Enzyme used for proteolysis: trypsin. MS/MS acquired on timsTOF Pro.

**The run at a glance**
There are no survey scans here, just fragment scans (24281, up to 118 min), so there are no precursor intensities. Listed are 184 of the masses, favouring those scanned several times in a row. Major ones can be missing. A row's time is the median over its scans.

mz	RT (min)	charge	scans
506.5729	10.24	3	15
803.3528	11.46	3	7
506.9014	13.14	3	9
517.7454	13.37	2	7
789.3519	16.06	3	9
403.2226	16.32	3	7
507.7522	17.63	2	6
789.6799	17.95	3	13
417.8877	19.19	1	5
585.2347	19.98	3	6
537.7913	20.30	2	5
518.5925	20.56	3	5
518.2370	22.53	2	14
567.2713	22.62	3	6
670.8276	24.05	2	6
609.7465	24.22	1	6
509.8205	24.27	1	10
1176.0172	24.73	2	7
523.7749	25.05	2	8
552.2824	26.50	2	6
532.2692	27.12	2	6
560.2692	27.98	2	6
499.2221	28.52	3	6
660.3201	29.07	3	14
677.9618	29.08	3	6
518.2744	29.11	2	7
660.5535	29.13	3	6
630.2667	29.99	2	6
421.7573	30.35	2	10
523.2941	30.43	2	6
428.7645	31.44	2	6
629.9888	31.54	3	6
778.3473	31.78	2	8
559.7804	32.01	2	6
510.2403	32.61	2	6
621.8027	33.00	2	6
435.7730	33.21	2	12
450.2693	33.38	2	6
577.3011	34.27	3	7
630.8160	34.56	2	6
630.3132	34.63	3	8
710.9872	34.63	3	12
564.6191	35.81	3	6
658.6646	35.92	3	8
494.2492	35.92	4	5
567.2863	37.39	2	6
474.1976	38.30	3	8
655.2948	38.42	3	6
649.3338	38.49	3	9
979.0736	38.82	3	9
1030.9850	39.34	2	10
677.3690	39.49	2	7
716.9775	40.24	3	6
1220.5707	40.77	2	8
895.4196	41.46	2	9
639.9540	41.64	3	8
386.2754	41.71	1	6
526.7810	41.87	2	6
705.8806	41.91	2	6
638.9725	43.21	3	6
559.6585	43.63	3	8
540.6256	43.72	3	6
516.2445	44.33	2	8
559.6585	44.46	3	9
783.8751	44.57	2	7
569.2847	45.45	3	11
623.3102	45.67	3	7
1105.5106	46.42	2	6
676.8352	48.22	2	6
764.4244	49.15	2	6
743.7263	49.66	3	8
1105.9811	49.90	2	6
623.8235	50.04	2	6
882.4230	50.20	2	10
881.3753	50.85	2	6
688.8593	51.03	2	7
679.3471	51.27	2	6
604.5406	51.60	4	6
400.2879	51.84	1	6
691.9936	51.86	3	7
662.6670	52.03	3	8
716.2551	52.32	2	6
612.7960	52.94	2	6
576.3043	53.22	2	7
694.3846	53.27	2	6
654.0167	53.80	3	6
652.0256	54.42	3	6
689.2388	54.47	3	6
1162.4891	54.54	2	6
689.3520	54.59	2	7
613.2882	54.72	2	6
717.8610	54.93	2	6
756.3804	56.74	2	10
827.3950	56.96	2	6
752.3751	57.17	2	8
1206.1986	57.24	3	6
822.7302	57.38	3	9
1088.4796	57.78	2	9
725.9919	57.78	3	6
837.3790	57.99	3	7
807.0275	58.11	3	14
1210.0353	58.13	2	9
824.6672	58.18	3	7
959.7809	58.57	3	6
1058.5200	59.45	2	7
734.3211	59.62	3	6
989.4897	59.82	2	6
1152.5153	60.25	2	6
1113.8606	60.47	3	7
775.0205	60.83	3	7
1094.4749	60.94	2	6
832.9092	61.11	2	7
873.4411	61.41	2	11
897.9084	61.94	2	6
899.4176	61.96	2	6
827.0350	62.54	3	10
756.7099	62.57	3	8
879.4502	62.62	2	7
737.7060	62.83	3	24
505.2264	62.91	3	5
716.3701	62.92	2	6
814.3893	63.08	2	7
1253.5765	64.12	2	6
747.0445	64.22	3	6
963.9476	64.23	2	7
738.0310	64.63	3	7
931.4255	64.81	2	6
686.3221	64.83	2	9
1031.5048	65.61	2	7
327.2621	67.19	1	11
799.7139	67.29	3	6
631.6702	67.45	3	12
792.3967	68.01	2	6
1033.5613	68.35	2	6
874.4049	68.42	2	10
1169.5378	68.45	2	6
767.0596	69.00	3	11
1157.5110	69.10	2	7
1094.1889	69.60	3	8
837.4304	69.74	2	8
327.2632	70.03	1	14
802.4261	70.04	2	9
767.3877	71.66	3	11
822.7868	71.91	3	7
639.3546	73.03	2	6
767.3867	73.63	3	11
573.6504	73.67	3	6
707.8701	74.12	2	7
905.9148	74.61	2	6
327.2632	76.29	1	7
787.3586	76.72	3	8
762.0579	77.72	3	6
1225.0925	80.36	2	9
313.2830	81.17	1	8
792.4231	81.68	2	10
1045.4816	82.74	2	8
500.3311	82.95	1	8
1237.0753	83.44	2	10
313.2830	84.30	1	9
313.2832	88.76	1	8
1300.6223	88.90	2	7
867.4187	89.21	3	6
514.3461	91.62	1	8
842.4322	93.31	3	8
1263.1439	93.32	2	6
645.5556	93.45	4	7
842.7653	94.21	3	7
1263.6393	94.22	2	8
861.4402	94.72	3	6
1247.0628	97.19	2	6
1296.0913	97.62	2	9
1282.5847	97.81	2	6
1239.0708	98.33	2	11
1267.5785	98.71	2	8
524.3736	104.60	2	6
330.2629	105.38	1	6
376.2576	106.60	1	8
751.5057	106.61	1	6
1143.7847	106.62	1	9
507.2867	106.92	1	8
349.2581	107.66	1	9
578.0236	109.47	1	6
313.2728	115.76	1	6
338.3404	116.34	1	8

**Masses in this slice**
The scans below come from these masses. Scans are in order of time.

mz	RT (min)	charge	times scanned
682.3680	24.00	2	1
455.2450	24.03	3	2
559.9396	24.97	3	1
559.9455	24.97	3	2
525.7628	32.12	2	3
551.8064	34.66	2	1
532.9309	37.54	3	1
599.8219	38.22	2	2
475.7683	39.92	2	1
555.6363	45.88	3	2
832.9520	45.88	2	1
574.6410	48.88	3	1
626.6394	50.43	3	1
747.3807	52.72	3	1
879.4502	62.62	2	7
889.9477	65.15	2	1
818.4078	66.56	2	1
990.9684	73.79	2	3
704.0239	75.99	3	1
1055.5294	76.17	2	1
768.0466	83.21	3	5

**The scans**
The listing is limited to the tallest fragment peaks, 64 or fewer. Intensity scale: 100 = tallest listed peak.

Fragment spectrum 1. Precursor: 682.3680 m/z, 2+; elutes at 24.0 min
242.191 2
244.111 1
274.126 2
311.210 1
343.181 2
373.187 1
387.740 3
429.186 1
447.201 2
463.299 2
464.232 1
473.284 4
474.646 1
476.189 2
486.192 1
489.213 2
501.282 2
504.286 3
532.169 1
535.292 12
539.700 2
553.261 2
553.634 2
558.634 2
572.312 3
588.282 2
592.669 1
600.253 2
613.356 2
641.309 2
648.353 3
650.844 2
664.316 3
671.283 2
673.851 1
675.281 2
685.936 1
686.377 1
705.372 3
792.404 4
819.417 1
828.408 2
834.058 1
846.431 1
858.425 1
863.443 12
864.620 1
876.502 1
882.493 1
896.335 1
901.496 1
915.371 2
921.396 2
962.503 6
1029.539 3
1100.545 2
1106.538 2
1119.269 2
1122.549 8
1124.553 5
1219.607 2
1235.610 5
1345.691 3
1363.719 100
Fragment annotation: 242.191 (b2); 373.187 (internal LC[Carbamidomethyl]V); 447.201 (y4-NH3); 464.232 (y4); 473.284 (a4); 501.282 (b4); 553.261 (y11-NH3 2+); 572.312 (b5); 648.353 (y6); 673.851 (prec-NH3 2+); 705.372 (y7); 792.404 (y8); 846.431 (y9-NH3); 863.443 (y9); 882.493 (b9-H2O); 962.503 (y10); 1029.539 (b10); 1122.549 (y11); 1235.610 (y12); 1363.719 (prec)
Best hit: KLC[Carbamidomethyl]VASGIAESTK
Chance of being right: 0.99

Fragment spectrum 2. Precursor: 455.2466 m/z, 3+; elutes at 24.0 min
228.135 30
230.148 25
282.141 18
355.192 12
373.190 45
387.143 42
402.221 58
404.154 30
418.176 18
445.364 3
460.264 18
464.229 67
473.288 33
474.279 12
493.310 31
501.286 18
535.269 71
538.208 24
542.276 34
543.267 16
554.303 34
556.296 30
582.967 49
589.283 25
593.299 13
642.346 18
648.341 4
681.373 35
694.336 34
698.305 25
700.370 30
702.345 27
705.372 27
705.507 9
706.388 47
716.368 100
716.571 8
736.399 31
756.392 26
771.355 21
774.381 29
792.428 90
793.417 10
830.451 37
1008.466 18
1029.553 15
The same neutral mass as scan 1, in a different charge state and at about the same time. The peaks in common include scan 1's b4, b10, y4, y6 and y7.
Fragment annotation: 230.148 (y2-H2O); 373.190 (internal LC[Carbamidomethyl]V); 402.221 (b3); 418.176 (internal C[Carbamidomethyl]VAS); 464.229 (y4); 473.288 (a4); 501.286 (b4); 535.269 (y5); 554.303 (b5-H2O); 648.341 (y6); 705.372 (y7); 716.368 (b7); 774.381 (y8-H2O); 1029.553 (b10)
Best hit: KLC[Carbamidomethyl]VASGIAESTK
Chance of being right: 0.99

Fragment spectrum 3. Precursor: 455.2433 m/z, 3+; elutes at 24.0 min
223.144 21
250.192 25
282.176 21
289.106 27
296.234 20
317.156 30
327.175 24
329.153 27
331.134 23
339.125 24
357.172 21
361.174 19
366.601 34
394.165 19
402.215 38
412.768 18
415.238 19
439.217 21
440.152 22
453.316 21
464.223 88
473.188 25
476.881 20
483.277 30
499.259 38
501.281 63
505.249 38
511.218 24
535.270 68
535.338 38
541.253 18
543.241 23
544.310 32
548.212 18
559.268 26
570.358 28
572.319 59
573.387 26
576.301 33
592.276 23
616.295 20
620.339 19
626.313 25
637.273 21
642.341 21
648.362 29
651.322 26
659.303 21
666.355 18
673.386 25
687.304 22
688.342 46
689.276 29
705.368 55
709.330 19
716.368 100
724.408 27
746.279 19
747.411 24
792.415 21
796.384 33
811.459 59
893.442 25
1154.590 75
Same precursor as scan 2 and at about the same time. Shared peaks include that scan's b3, b4, b7, y5 and y7.
Fragment annotation: 402.215 (b3); 415.238 (b8 2+); 483.277 (b4-H2O); 501.281 (b4); 535.270 (y5); 572.319 (b5); 648.362 (y6); 688.342 (y7-NH3); 705.368 (y7); 716.368 (b7); 792.415 (y8); 811.459 (b8-H2O)
Best hit: KLC[Carbamidomethyl]VASGIAESTK
Chance of being right: 0.99

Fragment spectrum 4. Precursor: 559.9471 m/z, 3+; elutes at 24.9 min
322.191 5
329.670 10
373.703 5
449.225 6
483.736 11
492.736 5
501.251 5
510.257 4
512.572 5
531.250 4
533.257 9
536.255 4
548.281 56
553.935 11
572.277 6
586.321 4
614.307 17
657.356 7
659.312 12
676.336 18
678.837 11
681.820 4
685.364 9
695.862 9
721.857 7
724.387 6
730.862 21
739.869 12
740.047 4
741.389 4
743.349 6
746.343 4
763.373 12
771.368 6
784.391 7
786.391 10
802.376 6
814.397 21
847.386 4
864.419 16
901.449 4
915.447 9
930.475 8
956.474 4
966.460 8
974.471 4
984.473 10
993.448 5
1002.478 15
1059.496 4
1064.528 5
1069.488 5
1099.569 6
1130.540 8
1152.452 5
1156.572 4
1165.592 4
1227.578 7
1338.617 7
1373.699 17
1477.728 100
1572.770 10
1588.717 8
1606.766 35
Fragment annotation: 322.191 (y2); 329.670 (y5-H2O 2+); 449.225 (b8-H2O 2+); 492.736 (b9-H2O 2+); 531.250 (y4-NH3); 548.281 (y4); 553.935 (prec-H2O 3+); 572.277 (b5); 614.307 (b11 2+); 659.312 (y5-NH3); 676.336 (y5); 685.364 (b6); 695.862 (y11 2+); 730.862 (y12-NH3 2+); 743.349 (b13-H2O 2+); 746.343 (y6-NH3); 763.373 (y6); 814.397 (b7); 847.386 (y7-NH3); 864.419 (y7); 915.447 (b8); 984.473 (b9-H2O); 993.448 (y8); 1002.478 (b9); 1130.540 (b10); 1227.578 (b11); 1338.617 (b12-H2O); 1373.699 (y11-NH3); 1477.728 (y12); 1606.766 (y13)
Best hit: AESQRIETSQPEFR
Chance of being right: 0.99

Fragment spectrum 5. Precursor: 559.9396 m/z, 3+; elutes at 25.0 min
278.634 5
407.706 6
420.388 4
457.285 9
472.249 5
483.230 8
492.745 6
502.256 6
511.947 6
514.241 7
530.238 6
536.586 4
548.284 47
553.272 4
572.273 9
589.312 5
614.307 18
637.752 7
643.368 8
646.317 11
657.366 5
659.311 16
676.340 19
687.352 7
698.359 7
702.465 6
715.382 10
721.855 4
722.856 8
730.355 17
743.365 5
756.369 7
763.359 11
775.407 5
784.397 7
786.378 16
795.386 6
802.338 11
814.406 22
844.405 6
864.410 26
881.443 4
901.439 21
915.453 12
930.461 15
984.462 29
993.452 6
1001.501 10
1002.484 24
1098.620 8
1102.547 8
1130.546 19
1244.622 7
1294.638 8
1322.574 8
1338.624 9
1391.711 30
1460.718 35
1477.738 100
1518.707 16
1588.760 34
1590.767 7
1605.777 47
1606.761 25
The same precursor as scan 4 and at about the same time. Recurring here: that scan's b11 2+, y4, y5, y6, y7, y8, y12 and y13.
Fragment annotation: 407.706 (b7 2+); 492.745 (b9-H2O 2+); 548.284 (y4); 572.273 (b5); 614.307 (b11 2+); 659.311 (y5-NH3); 676.340 (y5); 687.352 (y11-NH3 2+); 730.355 (y12-H2O 2+); 743.365 (b13-H2O 2+); 763.359 (y6); 795.386 (y13-NH3 2+); 814.406 (b7); 864.410 (y7); 915.453 (b8); 984.462 (b9-H2O); 993.452 (y8); 1002.484 (b9); 1102.547 (a10); 1130.546 (b10); 1244.622 (y10-H2O); 1338.624 (b12-H2O); 1460.718 (y12-NH3); 1477.738 (y12); 1588.760 (y13-H2O); 1606.761 (y13)
Best hit: AESQRIETSQPEFR
Chance of being right: 0.99

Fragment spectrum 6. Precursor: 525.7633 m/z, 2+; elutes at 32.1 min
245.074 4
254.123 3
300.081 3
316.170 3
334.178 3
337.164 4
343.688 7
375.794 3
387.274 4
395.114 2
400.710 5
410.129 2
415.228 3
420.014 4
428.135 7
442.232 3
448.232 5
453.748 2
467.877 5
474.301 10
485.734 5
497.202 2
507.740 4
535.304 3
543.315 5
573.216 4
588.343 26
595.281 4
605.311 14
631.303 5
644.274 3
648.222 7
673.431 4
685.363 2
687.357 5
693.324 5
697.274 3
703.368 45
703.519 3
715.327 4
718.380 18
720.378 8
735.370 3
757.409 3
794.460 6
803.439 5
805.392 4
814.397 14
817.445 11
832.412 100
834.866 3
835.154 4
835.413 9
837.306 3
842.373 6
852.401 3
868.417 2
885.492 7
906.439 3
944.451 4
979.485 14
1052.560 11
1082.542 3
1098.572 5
Fragment annotation: 245.074 (internal ED); 387.274 (y3); 474.301 (y4); 588.343 (y5); 685.363 (y6-H2O); 703.368 (y6); 814.397 (y7-H2O); 832.412 (y7); 979.485 (y8)
Best hit: AFEDNSLVR
Chance of being right: 0.99

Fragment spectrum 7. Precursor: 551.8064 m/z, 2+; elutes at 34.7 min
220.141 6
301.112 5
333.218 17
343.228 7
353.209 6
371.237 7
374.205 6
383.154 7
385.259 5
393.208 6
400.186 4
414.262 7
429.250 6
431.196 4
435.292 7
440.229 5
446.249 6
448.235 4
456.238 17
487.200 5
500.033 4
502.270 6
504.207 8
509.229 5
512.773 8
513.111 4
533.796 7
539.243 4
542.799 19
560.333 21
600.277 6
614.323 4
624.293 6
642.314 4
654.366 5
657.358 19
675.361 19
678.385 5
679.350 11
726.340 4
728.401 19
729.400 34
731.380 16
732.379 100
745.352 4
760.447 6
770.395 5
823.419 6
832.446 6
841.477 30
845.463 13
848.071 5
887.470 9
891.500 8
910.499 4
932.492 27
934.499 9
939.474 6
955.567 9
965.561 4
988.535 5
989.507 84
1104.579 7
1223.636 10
Fragment annotation: 301.112 (internal GDQ); 414.262 (y4-H2O); 542.799 (prec-H2O 2+); 560.333 (y5); 675.361 (y6); 732.379 (y7); 770.395 (b8); 845.463 (y8); 932.492 (y9); 939.474 (b10-NH3); 989.507 (y10)
Best hit: LGSLGDQVSVK
Chance of being right: 0.99

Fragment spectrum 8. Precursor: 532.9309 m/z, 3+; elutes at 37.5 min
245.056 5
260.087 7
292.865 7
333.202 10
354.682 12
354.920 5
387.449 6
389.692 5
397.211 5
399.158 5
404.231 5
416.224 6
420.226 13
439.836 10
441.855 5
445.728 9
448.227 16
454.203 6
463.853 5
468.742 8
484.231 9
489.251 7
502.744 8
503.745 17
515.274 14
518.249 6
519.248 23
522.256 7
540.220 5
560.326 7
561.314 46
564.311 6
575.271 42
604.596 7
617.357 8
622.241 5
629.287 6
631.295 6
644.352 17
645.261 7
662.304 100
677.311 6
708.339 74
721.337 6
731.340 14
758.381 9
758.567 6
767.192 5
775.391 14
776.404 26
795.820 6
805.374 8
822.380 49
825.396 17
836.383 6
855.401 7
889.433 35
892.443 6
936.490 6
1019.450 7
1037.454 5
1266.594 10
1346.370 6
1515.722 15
Fragment annotation: 260.087 (internal SGD); 333.202 (a3); 354.682 (b6 2+); 448.227 (b4); 502.744 (b9-H2O 2+); 518.249 (y5); 561.314 (b5); 575.271 (y6); 662.304 (y7); 708.339 (b6); 758.381 (y8-NH3); 775.391 (y8); 805.374 (b7-NH3); 822.380 (b7); 889.433 (y9); 1019.450 (y10-NH3)
Best hit: RGFSIM[Oxidation]NLSGDAANK
Chance of being right: 0.99

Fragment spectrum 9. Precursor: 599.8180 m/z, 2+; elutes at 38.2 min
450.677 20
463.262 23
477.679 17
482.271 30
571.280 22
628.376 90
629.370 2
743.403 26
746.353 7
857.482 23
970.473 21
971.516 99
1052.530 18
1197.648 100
Fragment annotation: 482.271 (internal DIPR); 571.280 (b5); 628.376 (y5); 743.403 (y6); 971.516 (y8); 1052.530 (b9)
Best hit: NIDLDIPRDK
Chance of being right: 0.90

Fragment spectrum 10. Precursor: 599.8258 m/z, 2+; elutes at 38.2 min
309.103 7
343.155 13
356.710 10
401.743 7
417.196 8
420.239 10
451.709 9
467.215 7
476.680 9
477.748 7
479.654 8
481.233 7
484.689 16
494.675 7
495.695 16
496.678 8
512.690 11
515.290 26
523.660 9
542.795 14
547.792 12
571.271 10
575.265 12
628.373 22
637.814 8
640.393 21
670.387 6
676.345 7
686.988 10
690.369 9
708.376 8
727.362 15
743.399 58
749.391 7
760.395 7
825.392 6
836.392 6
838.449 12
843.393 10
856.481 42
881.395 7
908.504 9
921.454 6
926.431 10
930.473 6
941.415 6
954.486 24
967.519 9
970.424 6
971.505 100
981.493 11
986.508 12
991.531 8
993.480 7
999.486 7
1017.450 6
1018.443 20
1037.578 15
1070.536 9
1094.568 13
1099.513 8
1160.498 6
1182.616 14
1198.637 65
The same precursor as scan 9 and at about the same time. The peaks in common include that scan's b5, y5, y6 and y8.
Fragment annotation: 343.155 (b3); 477.748 (y8-NH3 2+); 515.290 (y4); 542.795 (y9 2+); 571.271 (b5); 628.373 (y5); 743.399 (y6); 856.481 (y7); 954.486 (y8-NH3); 971.505 (y8); 1198.637 (prec)
Best hit: NIDLDIPRDK
Chance of being right: 0.99

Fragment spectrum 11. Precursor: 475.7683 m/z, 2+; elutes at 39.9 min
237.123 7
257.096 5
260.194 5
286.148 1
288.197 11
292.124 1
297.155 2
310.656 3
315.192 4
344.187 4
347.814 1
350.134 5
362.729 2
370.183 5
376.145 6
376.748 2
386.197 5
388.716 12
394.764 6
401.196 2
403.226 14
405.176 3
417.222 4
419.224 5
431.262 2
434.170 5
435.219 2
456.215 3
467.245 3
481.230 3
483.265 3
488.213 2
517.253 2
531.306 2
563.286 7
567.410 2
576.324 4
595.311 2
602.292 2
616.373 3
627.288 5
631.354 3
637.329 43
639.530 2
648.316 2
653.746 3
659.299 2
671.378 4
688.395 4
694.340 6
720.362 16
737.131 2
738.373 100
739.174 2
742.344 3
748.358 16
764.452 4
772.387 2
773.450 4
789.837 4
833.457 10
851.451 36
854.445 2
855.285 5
Fragment annotation: 310.656 (y5-NH3 2+); 350.134 (internal YAD); 386.197 (y3-NH3); 403.226 (y3); 417.222 (y7-H2O 2+); 637.329 (y5); 720.362 (y6-H2O); 738.373 (y6); 833.457 (y7-H2O); 851.451 (y7)
Best hit: VLTYADLR
Chance of being right: 0.95

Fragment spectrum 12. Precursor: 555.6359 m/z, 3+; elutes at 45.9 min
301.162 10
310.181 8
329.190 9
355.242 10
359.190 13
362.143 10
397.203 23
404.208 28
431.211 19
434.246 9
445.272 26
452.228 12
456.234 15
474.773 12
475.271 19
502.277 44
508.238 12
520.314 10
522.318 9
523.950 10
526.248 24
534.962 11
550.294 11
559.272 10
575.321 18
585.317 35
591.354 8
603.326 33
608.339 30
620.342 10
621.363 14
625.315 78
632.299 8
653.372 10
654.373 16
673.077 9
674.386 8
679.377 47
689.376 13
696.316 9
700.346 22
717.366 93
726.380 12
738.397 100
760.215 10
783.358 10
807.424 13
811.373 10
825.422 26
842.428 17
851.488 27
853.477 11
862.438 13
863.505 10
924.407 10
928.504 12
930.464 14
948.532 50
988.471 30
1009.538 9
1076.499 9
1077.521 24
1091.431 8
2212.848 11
Fragment annotation: 355.242 (b3); 359.190 (b6 2+); 397.203 (y3); 474.773 (y8 2+); 502.277 (b4); 508.238 (y4-H2O); 526.248 (y4); 585.317 (b5-H2O); 603.326 (b5); 625.315 (y5); 653.372 (b6-CH4SO); 689.376 (a6); 700.346 (b6-NH3); 717.366 (b6); 738.397 (y6); 851.488 (y7); 863.505 (b8-CH4SO); 948.532 (y8)
Best hit: VRVM[Oxidation]TNPLLVESYK
Chance of being right: 0.99
Further peaks fit a co-eluting peptide: VIHLQM[Oxidation]SYAYANLK/3 at m/z 556.29, with 445.272 (y4); 591.354 (b5); 608.339 (y5); 679.377 (y6); 825.422 (b7); 1076.499 (y9)

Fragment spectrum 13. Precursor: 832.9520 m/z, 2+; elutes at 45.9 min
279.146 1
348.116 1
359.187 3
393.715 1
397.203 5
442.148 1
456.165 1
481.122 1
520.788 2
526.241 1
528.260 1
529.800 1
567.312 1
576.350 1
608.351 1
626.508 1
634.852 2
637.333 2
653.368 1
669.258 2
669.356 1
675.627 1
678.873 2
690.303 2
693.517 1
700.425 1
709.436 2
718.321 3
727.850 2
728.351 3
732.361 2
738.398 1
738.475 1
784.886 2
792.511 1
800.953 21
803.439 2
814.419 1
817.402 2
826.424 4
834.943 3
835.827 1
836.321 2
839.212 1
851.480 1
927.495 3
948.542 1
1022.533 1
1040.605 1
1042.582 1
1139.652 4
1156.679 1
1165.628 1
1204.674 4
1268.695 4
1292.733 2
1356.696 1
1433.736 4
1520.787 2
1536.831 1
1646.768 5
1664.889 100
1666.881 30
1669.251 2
Same neutral mass as scan 12, in a different charge state and at about the same time. The peaks in common include that scan's y3, y4, y6, y7 and y8.
Fragment annotation: 397.203 (y3); 526.241 (y4); 634.852 (b11 2+); 653.368 (b6-CH4SO); 669.356 (b12-H2O 2+); 738.398 (y6); 800.953 (prec-CH4SO 2+); 814.419 (b7); 851.480 (y7); 927.495 (b8); 948.542 (y8); 1139.652 (b10); 1268.695 (b11); 1664.889 (prec)
Best hit: VRVM[Oxidation]TNPLLVESYK
Chance of being right: 0.90

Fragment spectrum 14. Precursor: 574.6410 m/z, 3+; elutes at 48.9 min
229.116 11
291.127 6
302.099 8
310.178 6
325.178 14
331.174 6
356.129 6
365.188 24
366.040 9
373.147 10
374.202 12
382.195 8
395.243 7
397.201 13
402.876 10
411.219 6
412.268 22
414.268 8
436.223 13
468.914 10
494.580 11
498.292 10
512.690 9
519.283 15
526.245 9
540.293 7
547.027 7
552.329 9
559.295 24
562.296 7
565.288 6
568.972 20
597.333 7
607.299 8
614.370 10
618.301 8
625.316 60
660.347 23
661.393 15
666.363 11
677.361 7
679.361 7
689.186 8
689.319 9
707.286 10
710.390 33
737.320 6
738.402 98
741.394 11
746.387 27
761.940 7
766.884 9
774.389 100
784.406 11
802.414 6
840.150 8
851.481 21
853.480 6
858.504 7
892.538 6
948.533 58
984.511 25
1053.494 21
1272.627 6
Against scan 13, the neutral mass is about 57.01 Da heavier. Shared peaks include scan 13's y3, y4, y6, y7 and y8. Shifted by that mass: that scan's b8 to 984.511.
Fragment annotation: 229.116 (internal VE); 310.178 (y2); 395.243 (b3-NH3); 397.201 (y3); 412.268 (b3); 436.223 (b7 2+); 526.245 (y4); 540.293 (b9-H2O 2+); 559.295 (b4); 568.972 (prec-NH3 3+); 607.299 (y5-H2O); 625.316 (y5); 660.347 (b5); 710.390 (b6-CH4SO); 738.402 (y6); 746.387 (a6); 774.389 (b6); 851.481 (y7); 948.533 (y8); 984.511 (b8)
Best hit: [Carbamidomethyl]-VRVM[Oxidation]TNPLLVESYK
Chance of being right: 0.70

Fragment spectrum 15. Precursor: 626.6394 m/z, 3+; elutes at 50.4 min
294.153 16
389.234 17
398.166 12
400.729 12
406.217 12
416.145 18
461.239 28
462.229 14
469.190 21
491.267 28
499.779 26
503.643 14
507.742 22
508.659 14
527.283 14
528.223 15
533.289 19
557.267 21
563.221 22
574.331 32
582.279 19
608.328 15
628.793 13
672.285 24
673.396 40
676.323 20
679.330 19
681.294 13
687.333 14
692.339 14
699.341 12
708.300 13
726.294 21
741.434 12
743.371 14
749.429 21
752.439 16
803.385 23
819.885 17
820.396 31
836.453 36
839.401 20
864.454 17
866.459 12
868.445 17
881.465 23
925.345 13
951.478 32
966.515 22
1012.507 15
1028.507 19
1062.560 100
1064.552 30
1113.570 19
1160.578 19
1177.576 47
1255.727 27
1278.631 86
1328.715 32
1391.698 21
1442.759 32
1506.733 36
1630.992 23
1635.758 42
Fragment annotation: 294.153 (y2); 469.190 (b4-H2O); 557.267 (internal PTDSR); 582.279 (b5-H2O); 749.429 (y6); 864.454 (y7); 1062.560 (y9); 1160.578 (y10-NH3); 1177.576 (y10); 1278.631 (y11); 1391.698 (y12); 1506.733 (y13); 1635.758 (y14)
Best hit: ELEDLTDPTDSRVLM[Oxidation]K
Chance of being right: 0.99

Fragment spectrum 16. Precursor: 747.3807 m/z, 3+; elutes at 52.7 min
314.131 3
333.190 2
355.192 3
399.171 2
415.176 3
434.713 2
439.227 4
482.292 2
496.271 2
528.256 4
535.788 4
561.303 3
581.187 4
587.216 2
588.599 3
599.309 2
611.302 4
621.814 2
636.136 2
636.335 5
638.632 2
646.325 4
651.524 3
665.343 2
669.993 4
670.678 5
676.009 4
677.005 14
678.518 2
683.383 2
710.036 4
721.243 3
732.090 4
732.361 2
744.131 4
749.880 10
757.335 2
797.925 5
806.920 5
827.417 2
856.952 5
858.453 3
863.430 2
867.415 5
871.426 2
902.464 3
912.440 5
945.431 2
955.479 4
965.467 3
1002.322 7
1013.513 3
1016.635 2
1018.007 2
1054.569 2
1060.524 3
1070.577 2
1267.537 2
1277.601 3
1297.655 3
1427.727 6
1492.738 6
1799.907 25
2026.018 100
Fragment annotation: 528.256 (b5); 535.788 (y10 2+); 561.303 (y5-H2O); 611.302 (b6-H2O); 636.335 (y6); 676.009 (y20 3+); 749.880 (y15 2+); 797.925 (y16-NH3 2+); 856.952 (y17 2+); 1013.513 (y20 2+); 1070.577 (y10); 1427.727 (y14); 1799.907 (y18); 2026.018 (y20)
Best hit: LTPESTIAQGTAPHTVGFVEGK
Chance of being right: 0.90

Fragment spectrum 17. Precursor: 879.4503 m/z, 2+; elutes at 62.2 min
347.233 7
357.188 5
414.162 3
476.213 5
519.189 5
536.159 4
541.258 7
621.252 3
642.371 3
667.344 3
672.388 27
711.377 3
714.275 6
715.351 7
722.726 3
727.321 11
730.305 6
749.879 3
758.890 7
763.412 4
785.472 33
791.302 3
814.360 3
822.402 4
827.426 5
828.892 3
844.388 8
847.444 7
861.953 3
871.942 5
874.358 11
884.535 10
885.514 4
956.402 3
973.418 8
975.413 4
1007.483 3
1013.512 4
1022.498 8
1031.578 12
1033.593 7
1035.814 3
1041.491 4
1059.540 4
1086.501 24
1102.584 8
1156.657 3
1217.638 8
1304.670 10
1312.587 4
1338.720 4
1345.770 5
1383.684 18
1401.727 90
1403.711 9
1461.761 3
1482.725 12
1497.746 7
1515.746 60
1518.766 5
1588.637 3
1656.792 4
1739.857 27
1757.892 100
Fragment annotation: 347.233 (y3); 414.162 (internal NPSD); 541.258 (b5); 672.388 (y6); 727.321 (b7); 749.879 (y14-NH3 2+); 785.472 (y7); 847.444 (prec-CH4SO 2+); 874.358 (b8); 884.535 (y8); 956.402 (b9-NH3); 973.418 (b9); 1031.578 (y9); 1086.501 (b10); 1217.638 (y11); 1304.670 (y12); 1312.587 (b12); 1383.684 (y13-H2O); 1401.727 (y13); 1497.746 (y14-H2O); 1515.746 (y14); 1757.892 (prec)
Best hit: LENPSDAM[Oxidation]VLPEVISK
Chance of being right: 0.99

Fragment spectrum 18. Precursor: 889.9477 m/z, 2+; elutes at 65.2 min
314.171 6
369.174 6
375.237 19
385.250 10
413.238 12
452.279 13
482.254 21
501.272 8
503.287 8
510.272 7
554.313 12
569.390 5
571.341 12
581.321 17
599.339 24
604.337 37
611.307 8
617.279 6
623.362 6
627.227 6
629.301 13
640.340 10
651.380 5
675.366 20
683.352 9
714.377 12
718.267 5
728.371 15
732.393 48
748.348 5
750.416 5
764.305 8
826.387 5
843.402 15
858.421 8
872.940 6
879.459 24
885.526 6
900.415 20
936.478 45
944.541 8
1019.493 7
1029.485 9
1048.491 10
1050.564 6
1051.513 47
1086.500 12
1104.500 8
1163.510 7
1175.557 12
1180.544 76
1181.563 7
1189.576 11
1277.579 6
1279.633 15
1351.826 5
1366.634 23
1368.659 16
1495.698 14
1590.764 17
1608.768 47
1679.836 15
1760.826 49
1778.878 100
Fragment annotation: 314.171 (internal ALE); 375.237 (y3); 413.238 (b4); 482.254 (b5-H2O); 503.287 (y4); 571.341 (a6); 581.321 (b6-H2O); 599.339 (b6); 604.337 (y5); 675.366 (y6); 714.377 (y7-H2O); 728.371 (b7); 732.393 (y7); 748.348 (y14 2+); 843.402 (b8); 879.459 (y8); 900.415 (b9); 936.478 (y9); 1029.485 (b10-H2O); 1051.513 (y10); 1086.500 (b11-H2O); 1104.500 (b11); 1163.510 (y11-NH3); 1175.557 (b12); 1180.544 (y11); 1279.633 (y12); 1366.634 (y13); 1495.698 (y14); 1590.764 (y15-H2O); 1608.768 (y15); 1679.836 (y16); 1778.878 (prec)
Best hit: VALESVEDGFGATQLSR
Chance of being right: 0.99

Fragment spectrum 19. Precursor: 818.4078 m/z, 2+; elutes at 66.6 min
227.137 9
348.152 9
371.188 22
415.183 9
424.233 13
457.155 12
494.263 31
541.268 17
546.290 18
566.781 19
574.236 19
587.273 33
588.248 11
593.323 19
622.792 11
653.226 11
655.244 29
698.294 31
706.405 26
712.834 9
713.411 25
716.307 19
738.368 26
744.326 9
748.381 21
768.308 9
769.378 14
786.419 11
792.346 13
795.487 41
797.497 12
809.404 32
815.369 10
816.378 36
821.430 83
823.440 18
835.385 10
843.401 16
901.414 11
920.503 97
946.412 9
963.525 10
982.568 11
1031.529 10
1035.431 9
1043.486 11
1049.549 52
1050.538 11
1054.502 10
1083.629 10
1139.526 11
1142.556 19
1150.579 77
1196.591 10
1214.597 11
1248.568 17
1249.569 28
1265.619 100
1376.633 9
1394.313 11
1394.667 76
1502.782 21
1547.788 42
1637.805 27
Fragment annotation: 348.152 (internal AFE); 371.188 (b4); 415.183 (internal AVED); 494.263 (y4); 587.273 (b6); 593.323 (y5); 698.294 (b7-H2O); 706.405 (y6); 716.307 (b7); 738.368 (y13-H2O 2+); 809.404 (prec-H2O 2+); 815.369 (b8); 821.430 (y7); 920.503 (y8); 1031.529 (y9-H2O); 1043.486 (b10); 1049.549 (y9); 1142.556 (b11); 1150.579 (y10); 1248.568 (y11-NH3); 1265.619 (y11); 1376.633 (y12-H2O); 1394.667 (y12)
Best hit: AAVEDTEVDLVAFEK
Chance of being right: 0.99

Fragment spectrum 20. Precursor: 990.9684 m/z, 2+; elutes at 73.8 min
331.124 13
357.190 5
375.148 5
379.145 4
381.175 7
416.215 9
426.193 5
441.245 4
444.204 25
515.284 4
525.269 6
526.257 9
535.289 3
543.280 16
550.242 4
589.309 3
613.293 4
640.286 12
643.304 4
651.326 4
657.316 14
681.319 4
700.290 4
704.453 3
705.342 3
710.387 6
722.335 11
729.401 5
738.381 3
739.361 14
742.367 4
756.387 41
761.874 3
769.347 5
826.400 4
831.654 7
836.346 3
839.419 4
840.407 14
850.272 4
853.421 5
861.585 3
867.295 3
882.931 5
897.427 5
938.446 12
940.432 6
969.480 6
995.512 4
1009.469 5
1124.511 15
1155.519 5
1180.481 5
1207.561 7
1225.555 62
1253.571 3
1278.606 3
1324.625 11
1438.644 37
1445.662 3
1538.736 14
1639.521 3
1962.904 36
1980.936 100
Fragment annotation: 331.124 (b3); 375.148 (internal TDAS); 416.215 (a4); 426.193 (b4-H2O); 441.245 (internal NIVN); 444.204 (b4); 515.284 (a5); 525.269 (b5-H2O); 526.257 (b5-NH3); 543.280 (b5); 589.309 (y5); 613.293 (y11 2+); 640.286 (b6-NH3); 657.316 (b6); 738.381 (b7-H2O); 739.361 (b7-NH3); 756.387 (b7); 839.419 (b8-H2O); 840.407 (b8-NH3); 882.931 (y16 2+); 938.446 (y8); 1009.469 (y9); 1124.511 (y10); 1207.561 (y11-H2O); 1225.555 (y11); 1324.625 (y12); 1438.644 (y13); 1980.936 (prec)
Best hit: SENIVNVTDASFDDDVLK
Chance of being right: 0.99

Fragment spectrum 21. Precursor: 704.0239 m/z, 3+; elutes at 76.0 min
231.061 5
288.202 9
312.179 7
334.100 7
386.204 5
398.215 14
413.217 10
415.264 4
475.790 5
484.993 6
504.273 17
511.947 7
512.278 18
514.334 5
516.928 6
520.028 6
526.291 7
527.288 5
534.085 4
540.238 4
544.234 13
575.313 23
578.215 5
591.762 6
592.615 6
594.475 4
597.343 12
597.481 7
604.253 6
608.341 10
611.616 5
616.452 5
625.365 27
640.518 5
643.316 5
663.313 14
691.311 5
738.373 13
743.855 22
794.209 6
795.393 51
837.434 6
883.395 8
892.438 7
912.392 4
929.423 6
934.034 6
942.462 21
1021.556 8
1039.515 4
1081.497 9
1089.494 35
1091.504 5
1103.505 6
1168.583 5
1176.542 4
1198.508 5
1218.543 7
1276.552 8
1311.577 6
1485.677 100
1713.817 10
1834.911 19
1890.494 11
Fragment annotation: 288.202 (y2); 386.204 (y3-NH3); 504.273 (y4); 526.291 (b5); 575.313 (y5); 608.341 (b6-NH3); 625.365 (b6); 691.311 (internal PLGEM[Oxidation]F); 738.373 (y6); 795.393 (y7); 892.438 (y16 2+); 942.462 (y8); 1021.556 (b10); 1089.494 (y9); 1168.583 (b11); 1218.543 (y10); 1485.677 (y13)
Best hit: VINAQVPLGEM[Oxidation]FGYATDLR
Chance of being right: 0.99

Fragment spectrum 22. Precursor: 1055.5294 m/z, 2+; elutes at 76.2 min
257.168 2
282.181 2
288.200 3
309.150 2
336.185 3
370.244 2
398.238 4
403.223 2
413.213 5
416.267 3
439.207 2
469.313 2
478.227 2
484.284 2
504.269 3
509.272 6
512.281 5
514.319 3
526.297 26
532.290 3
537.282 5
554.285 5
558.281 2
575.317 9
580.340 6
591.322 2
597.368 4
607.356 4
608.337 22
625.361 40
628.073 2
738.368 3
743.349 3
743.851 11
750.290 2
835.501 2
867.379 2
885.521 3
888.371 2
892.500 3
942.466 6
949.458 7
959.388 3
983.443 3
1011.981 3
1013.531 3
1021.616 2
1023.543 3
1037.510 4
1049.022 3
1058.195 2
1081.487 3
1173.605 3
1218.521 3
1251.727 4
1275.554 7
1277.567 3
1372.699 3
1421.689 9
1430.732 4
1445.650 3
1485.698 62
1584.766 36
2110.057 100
Same neutral mass as scan 21, in a different charge state and at about the same time. Shared peaks include scan 21's b5, b6, y2, y4, y5, y6, y8 and y13.
Fragment annotation: 288.200 (y2); 370.244 (a4); 398.238 (b4); 403.223 (y3); 413.213 (internal NAQV); 504.269 (y4); 509.272 (b5-NH3); 526.297 (b5); 558.281 (y5-NH3); 575.317 (y5); 597.368 (a6); 607.356 (b6-H2O); 608.337 (b6-NH3); 625.361 (b6); 738.368 (y6); 743.349 (y13 2+); 835.501 (b8); 942.466 (y8); 949.458 (y17 2+); 1275.554 (y11); 1372.699 (b13); 1485.698 (y13); 1584.766 (y14); 2110.057 (prec)
Best hit: VINAQVPLGEM[Oxidation]FGYATDLR
Chance of being right: 0.99

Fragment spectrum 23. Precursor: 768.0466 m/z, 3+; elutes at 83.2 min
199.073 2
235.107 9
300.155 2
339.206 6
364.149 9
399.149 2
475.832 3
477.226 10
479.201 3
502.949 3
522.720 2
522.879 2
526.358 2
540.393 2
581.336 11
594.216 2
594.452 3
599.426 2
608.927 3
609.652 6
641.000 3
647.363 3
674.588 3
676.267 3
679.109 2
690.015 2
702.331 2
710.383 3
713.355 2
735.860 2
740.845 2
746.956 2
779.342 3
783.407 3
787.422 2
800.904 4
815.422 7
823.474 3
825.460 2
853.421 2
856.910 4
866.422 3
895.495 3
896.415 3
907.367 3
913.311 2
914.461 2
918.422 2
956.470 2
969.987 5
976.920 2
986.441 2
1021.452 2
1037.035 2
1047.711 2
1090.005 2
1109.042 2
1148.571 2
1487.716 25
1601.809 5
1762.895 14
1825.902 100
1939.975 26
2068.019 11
Fragment annotation: 235.107 (b2); 300.155 (internal DAL); 364.149 (b3); 477.226 (b4); 581.336 (y5); 594.216 (internal PYAM[Oxidation]D); 690.015 (y18 3+); 702.331 (b6); 710.383 (y6); 735.860 (y13-NH3 2+); 800.904 (y14 2+); 815.422 (b7); 823.474 (y7); 969.987 (y17 2+); 1487.716 (y13); 1825.902 (y16); 2068.019 (y18)
Best hit: SFELPQLPYAM[Oxidation]DALEPHISK
Chance of being right: 0.90

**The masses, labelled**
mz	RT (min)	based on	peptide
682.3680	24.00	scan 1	KLC[Carbamidomethyl]VASGIAESTK
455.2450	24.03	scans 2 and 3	KLC[Carbamidomethyl]VASGIAESTK
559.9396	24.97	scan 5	AESQRIETSQPEFR
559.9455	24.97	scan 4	AESQRIETSQPEFR
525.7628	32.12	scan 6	AFEDNSLVR
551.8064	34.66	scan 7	LGSLGDQVSVK
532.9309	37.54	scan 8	RGFSIM[Oxidation]NLSGDAANK
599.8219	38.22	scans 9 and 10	NIDLDIPRDK
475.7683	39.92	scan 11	VLTYADLR
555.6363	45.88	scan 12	VRVM[Oxidation]TNPLLVESYK
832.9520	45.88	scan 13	VRVM[Oxidation]TNPLLVESYK
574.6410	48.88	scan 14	[Carbamidomethyl]-VRVM[Oxidation]TNPLLVESYK (uncertain)
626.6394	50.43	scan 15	ELEDLTDPTDSRVLM[Oxidation]K
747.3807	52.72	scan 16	LTPESTIAQGTAPHTVGFVEGK
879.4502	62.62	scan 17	LENPSDAM[Oxidation]VLPEVISK
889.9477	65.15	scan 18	VALESVEDGFGATQLSR
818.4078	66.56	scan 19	AAVEDTEVDLVAFEK
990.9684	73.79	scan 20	SENIVNVTDASFDDDVLK
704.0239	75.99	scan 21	VINAQVPLGEM[Oxidation]FGYATDLR
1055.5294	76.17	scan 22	VINAQVPLGEM[Oxidation]FGYATDLR
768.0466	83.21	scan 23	SFELPQLPYAM[Oxidation]DALEPHISK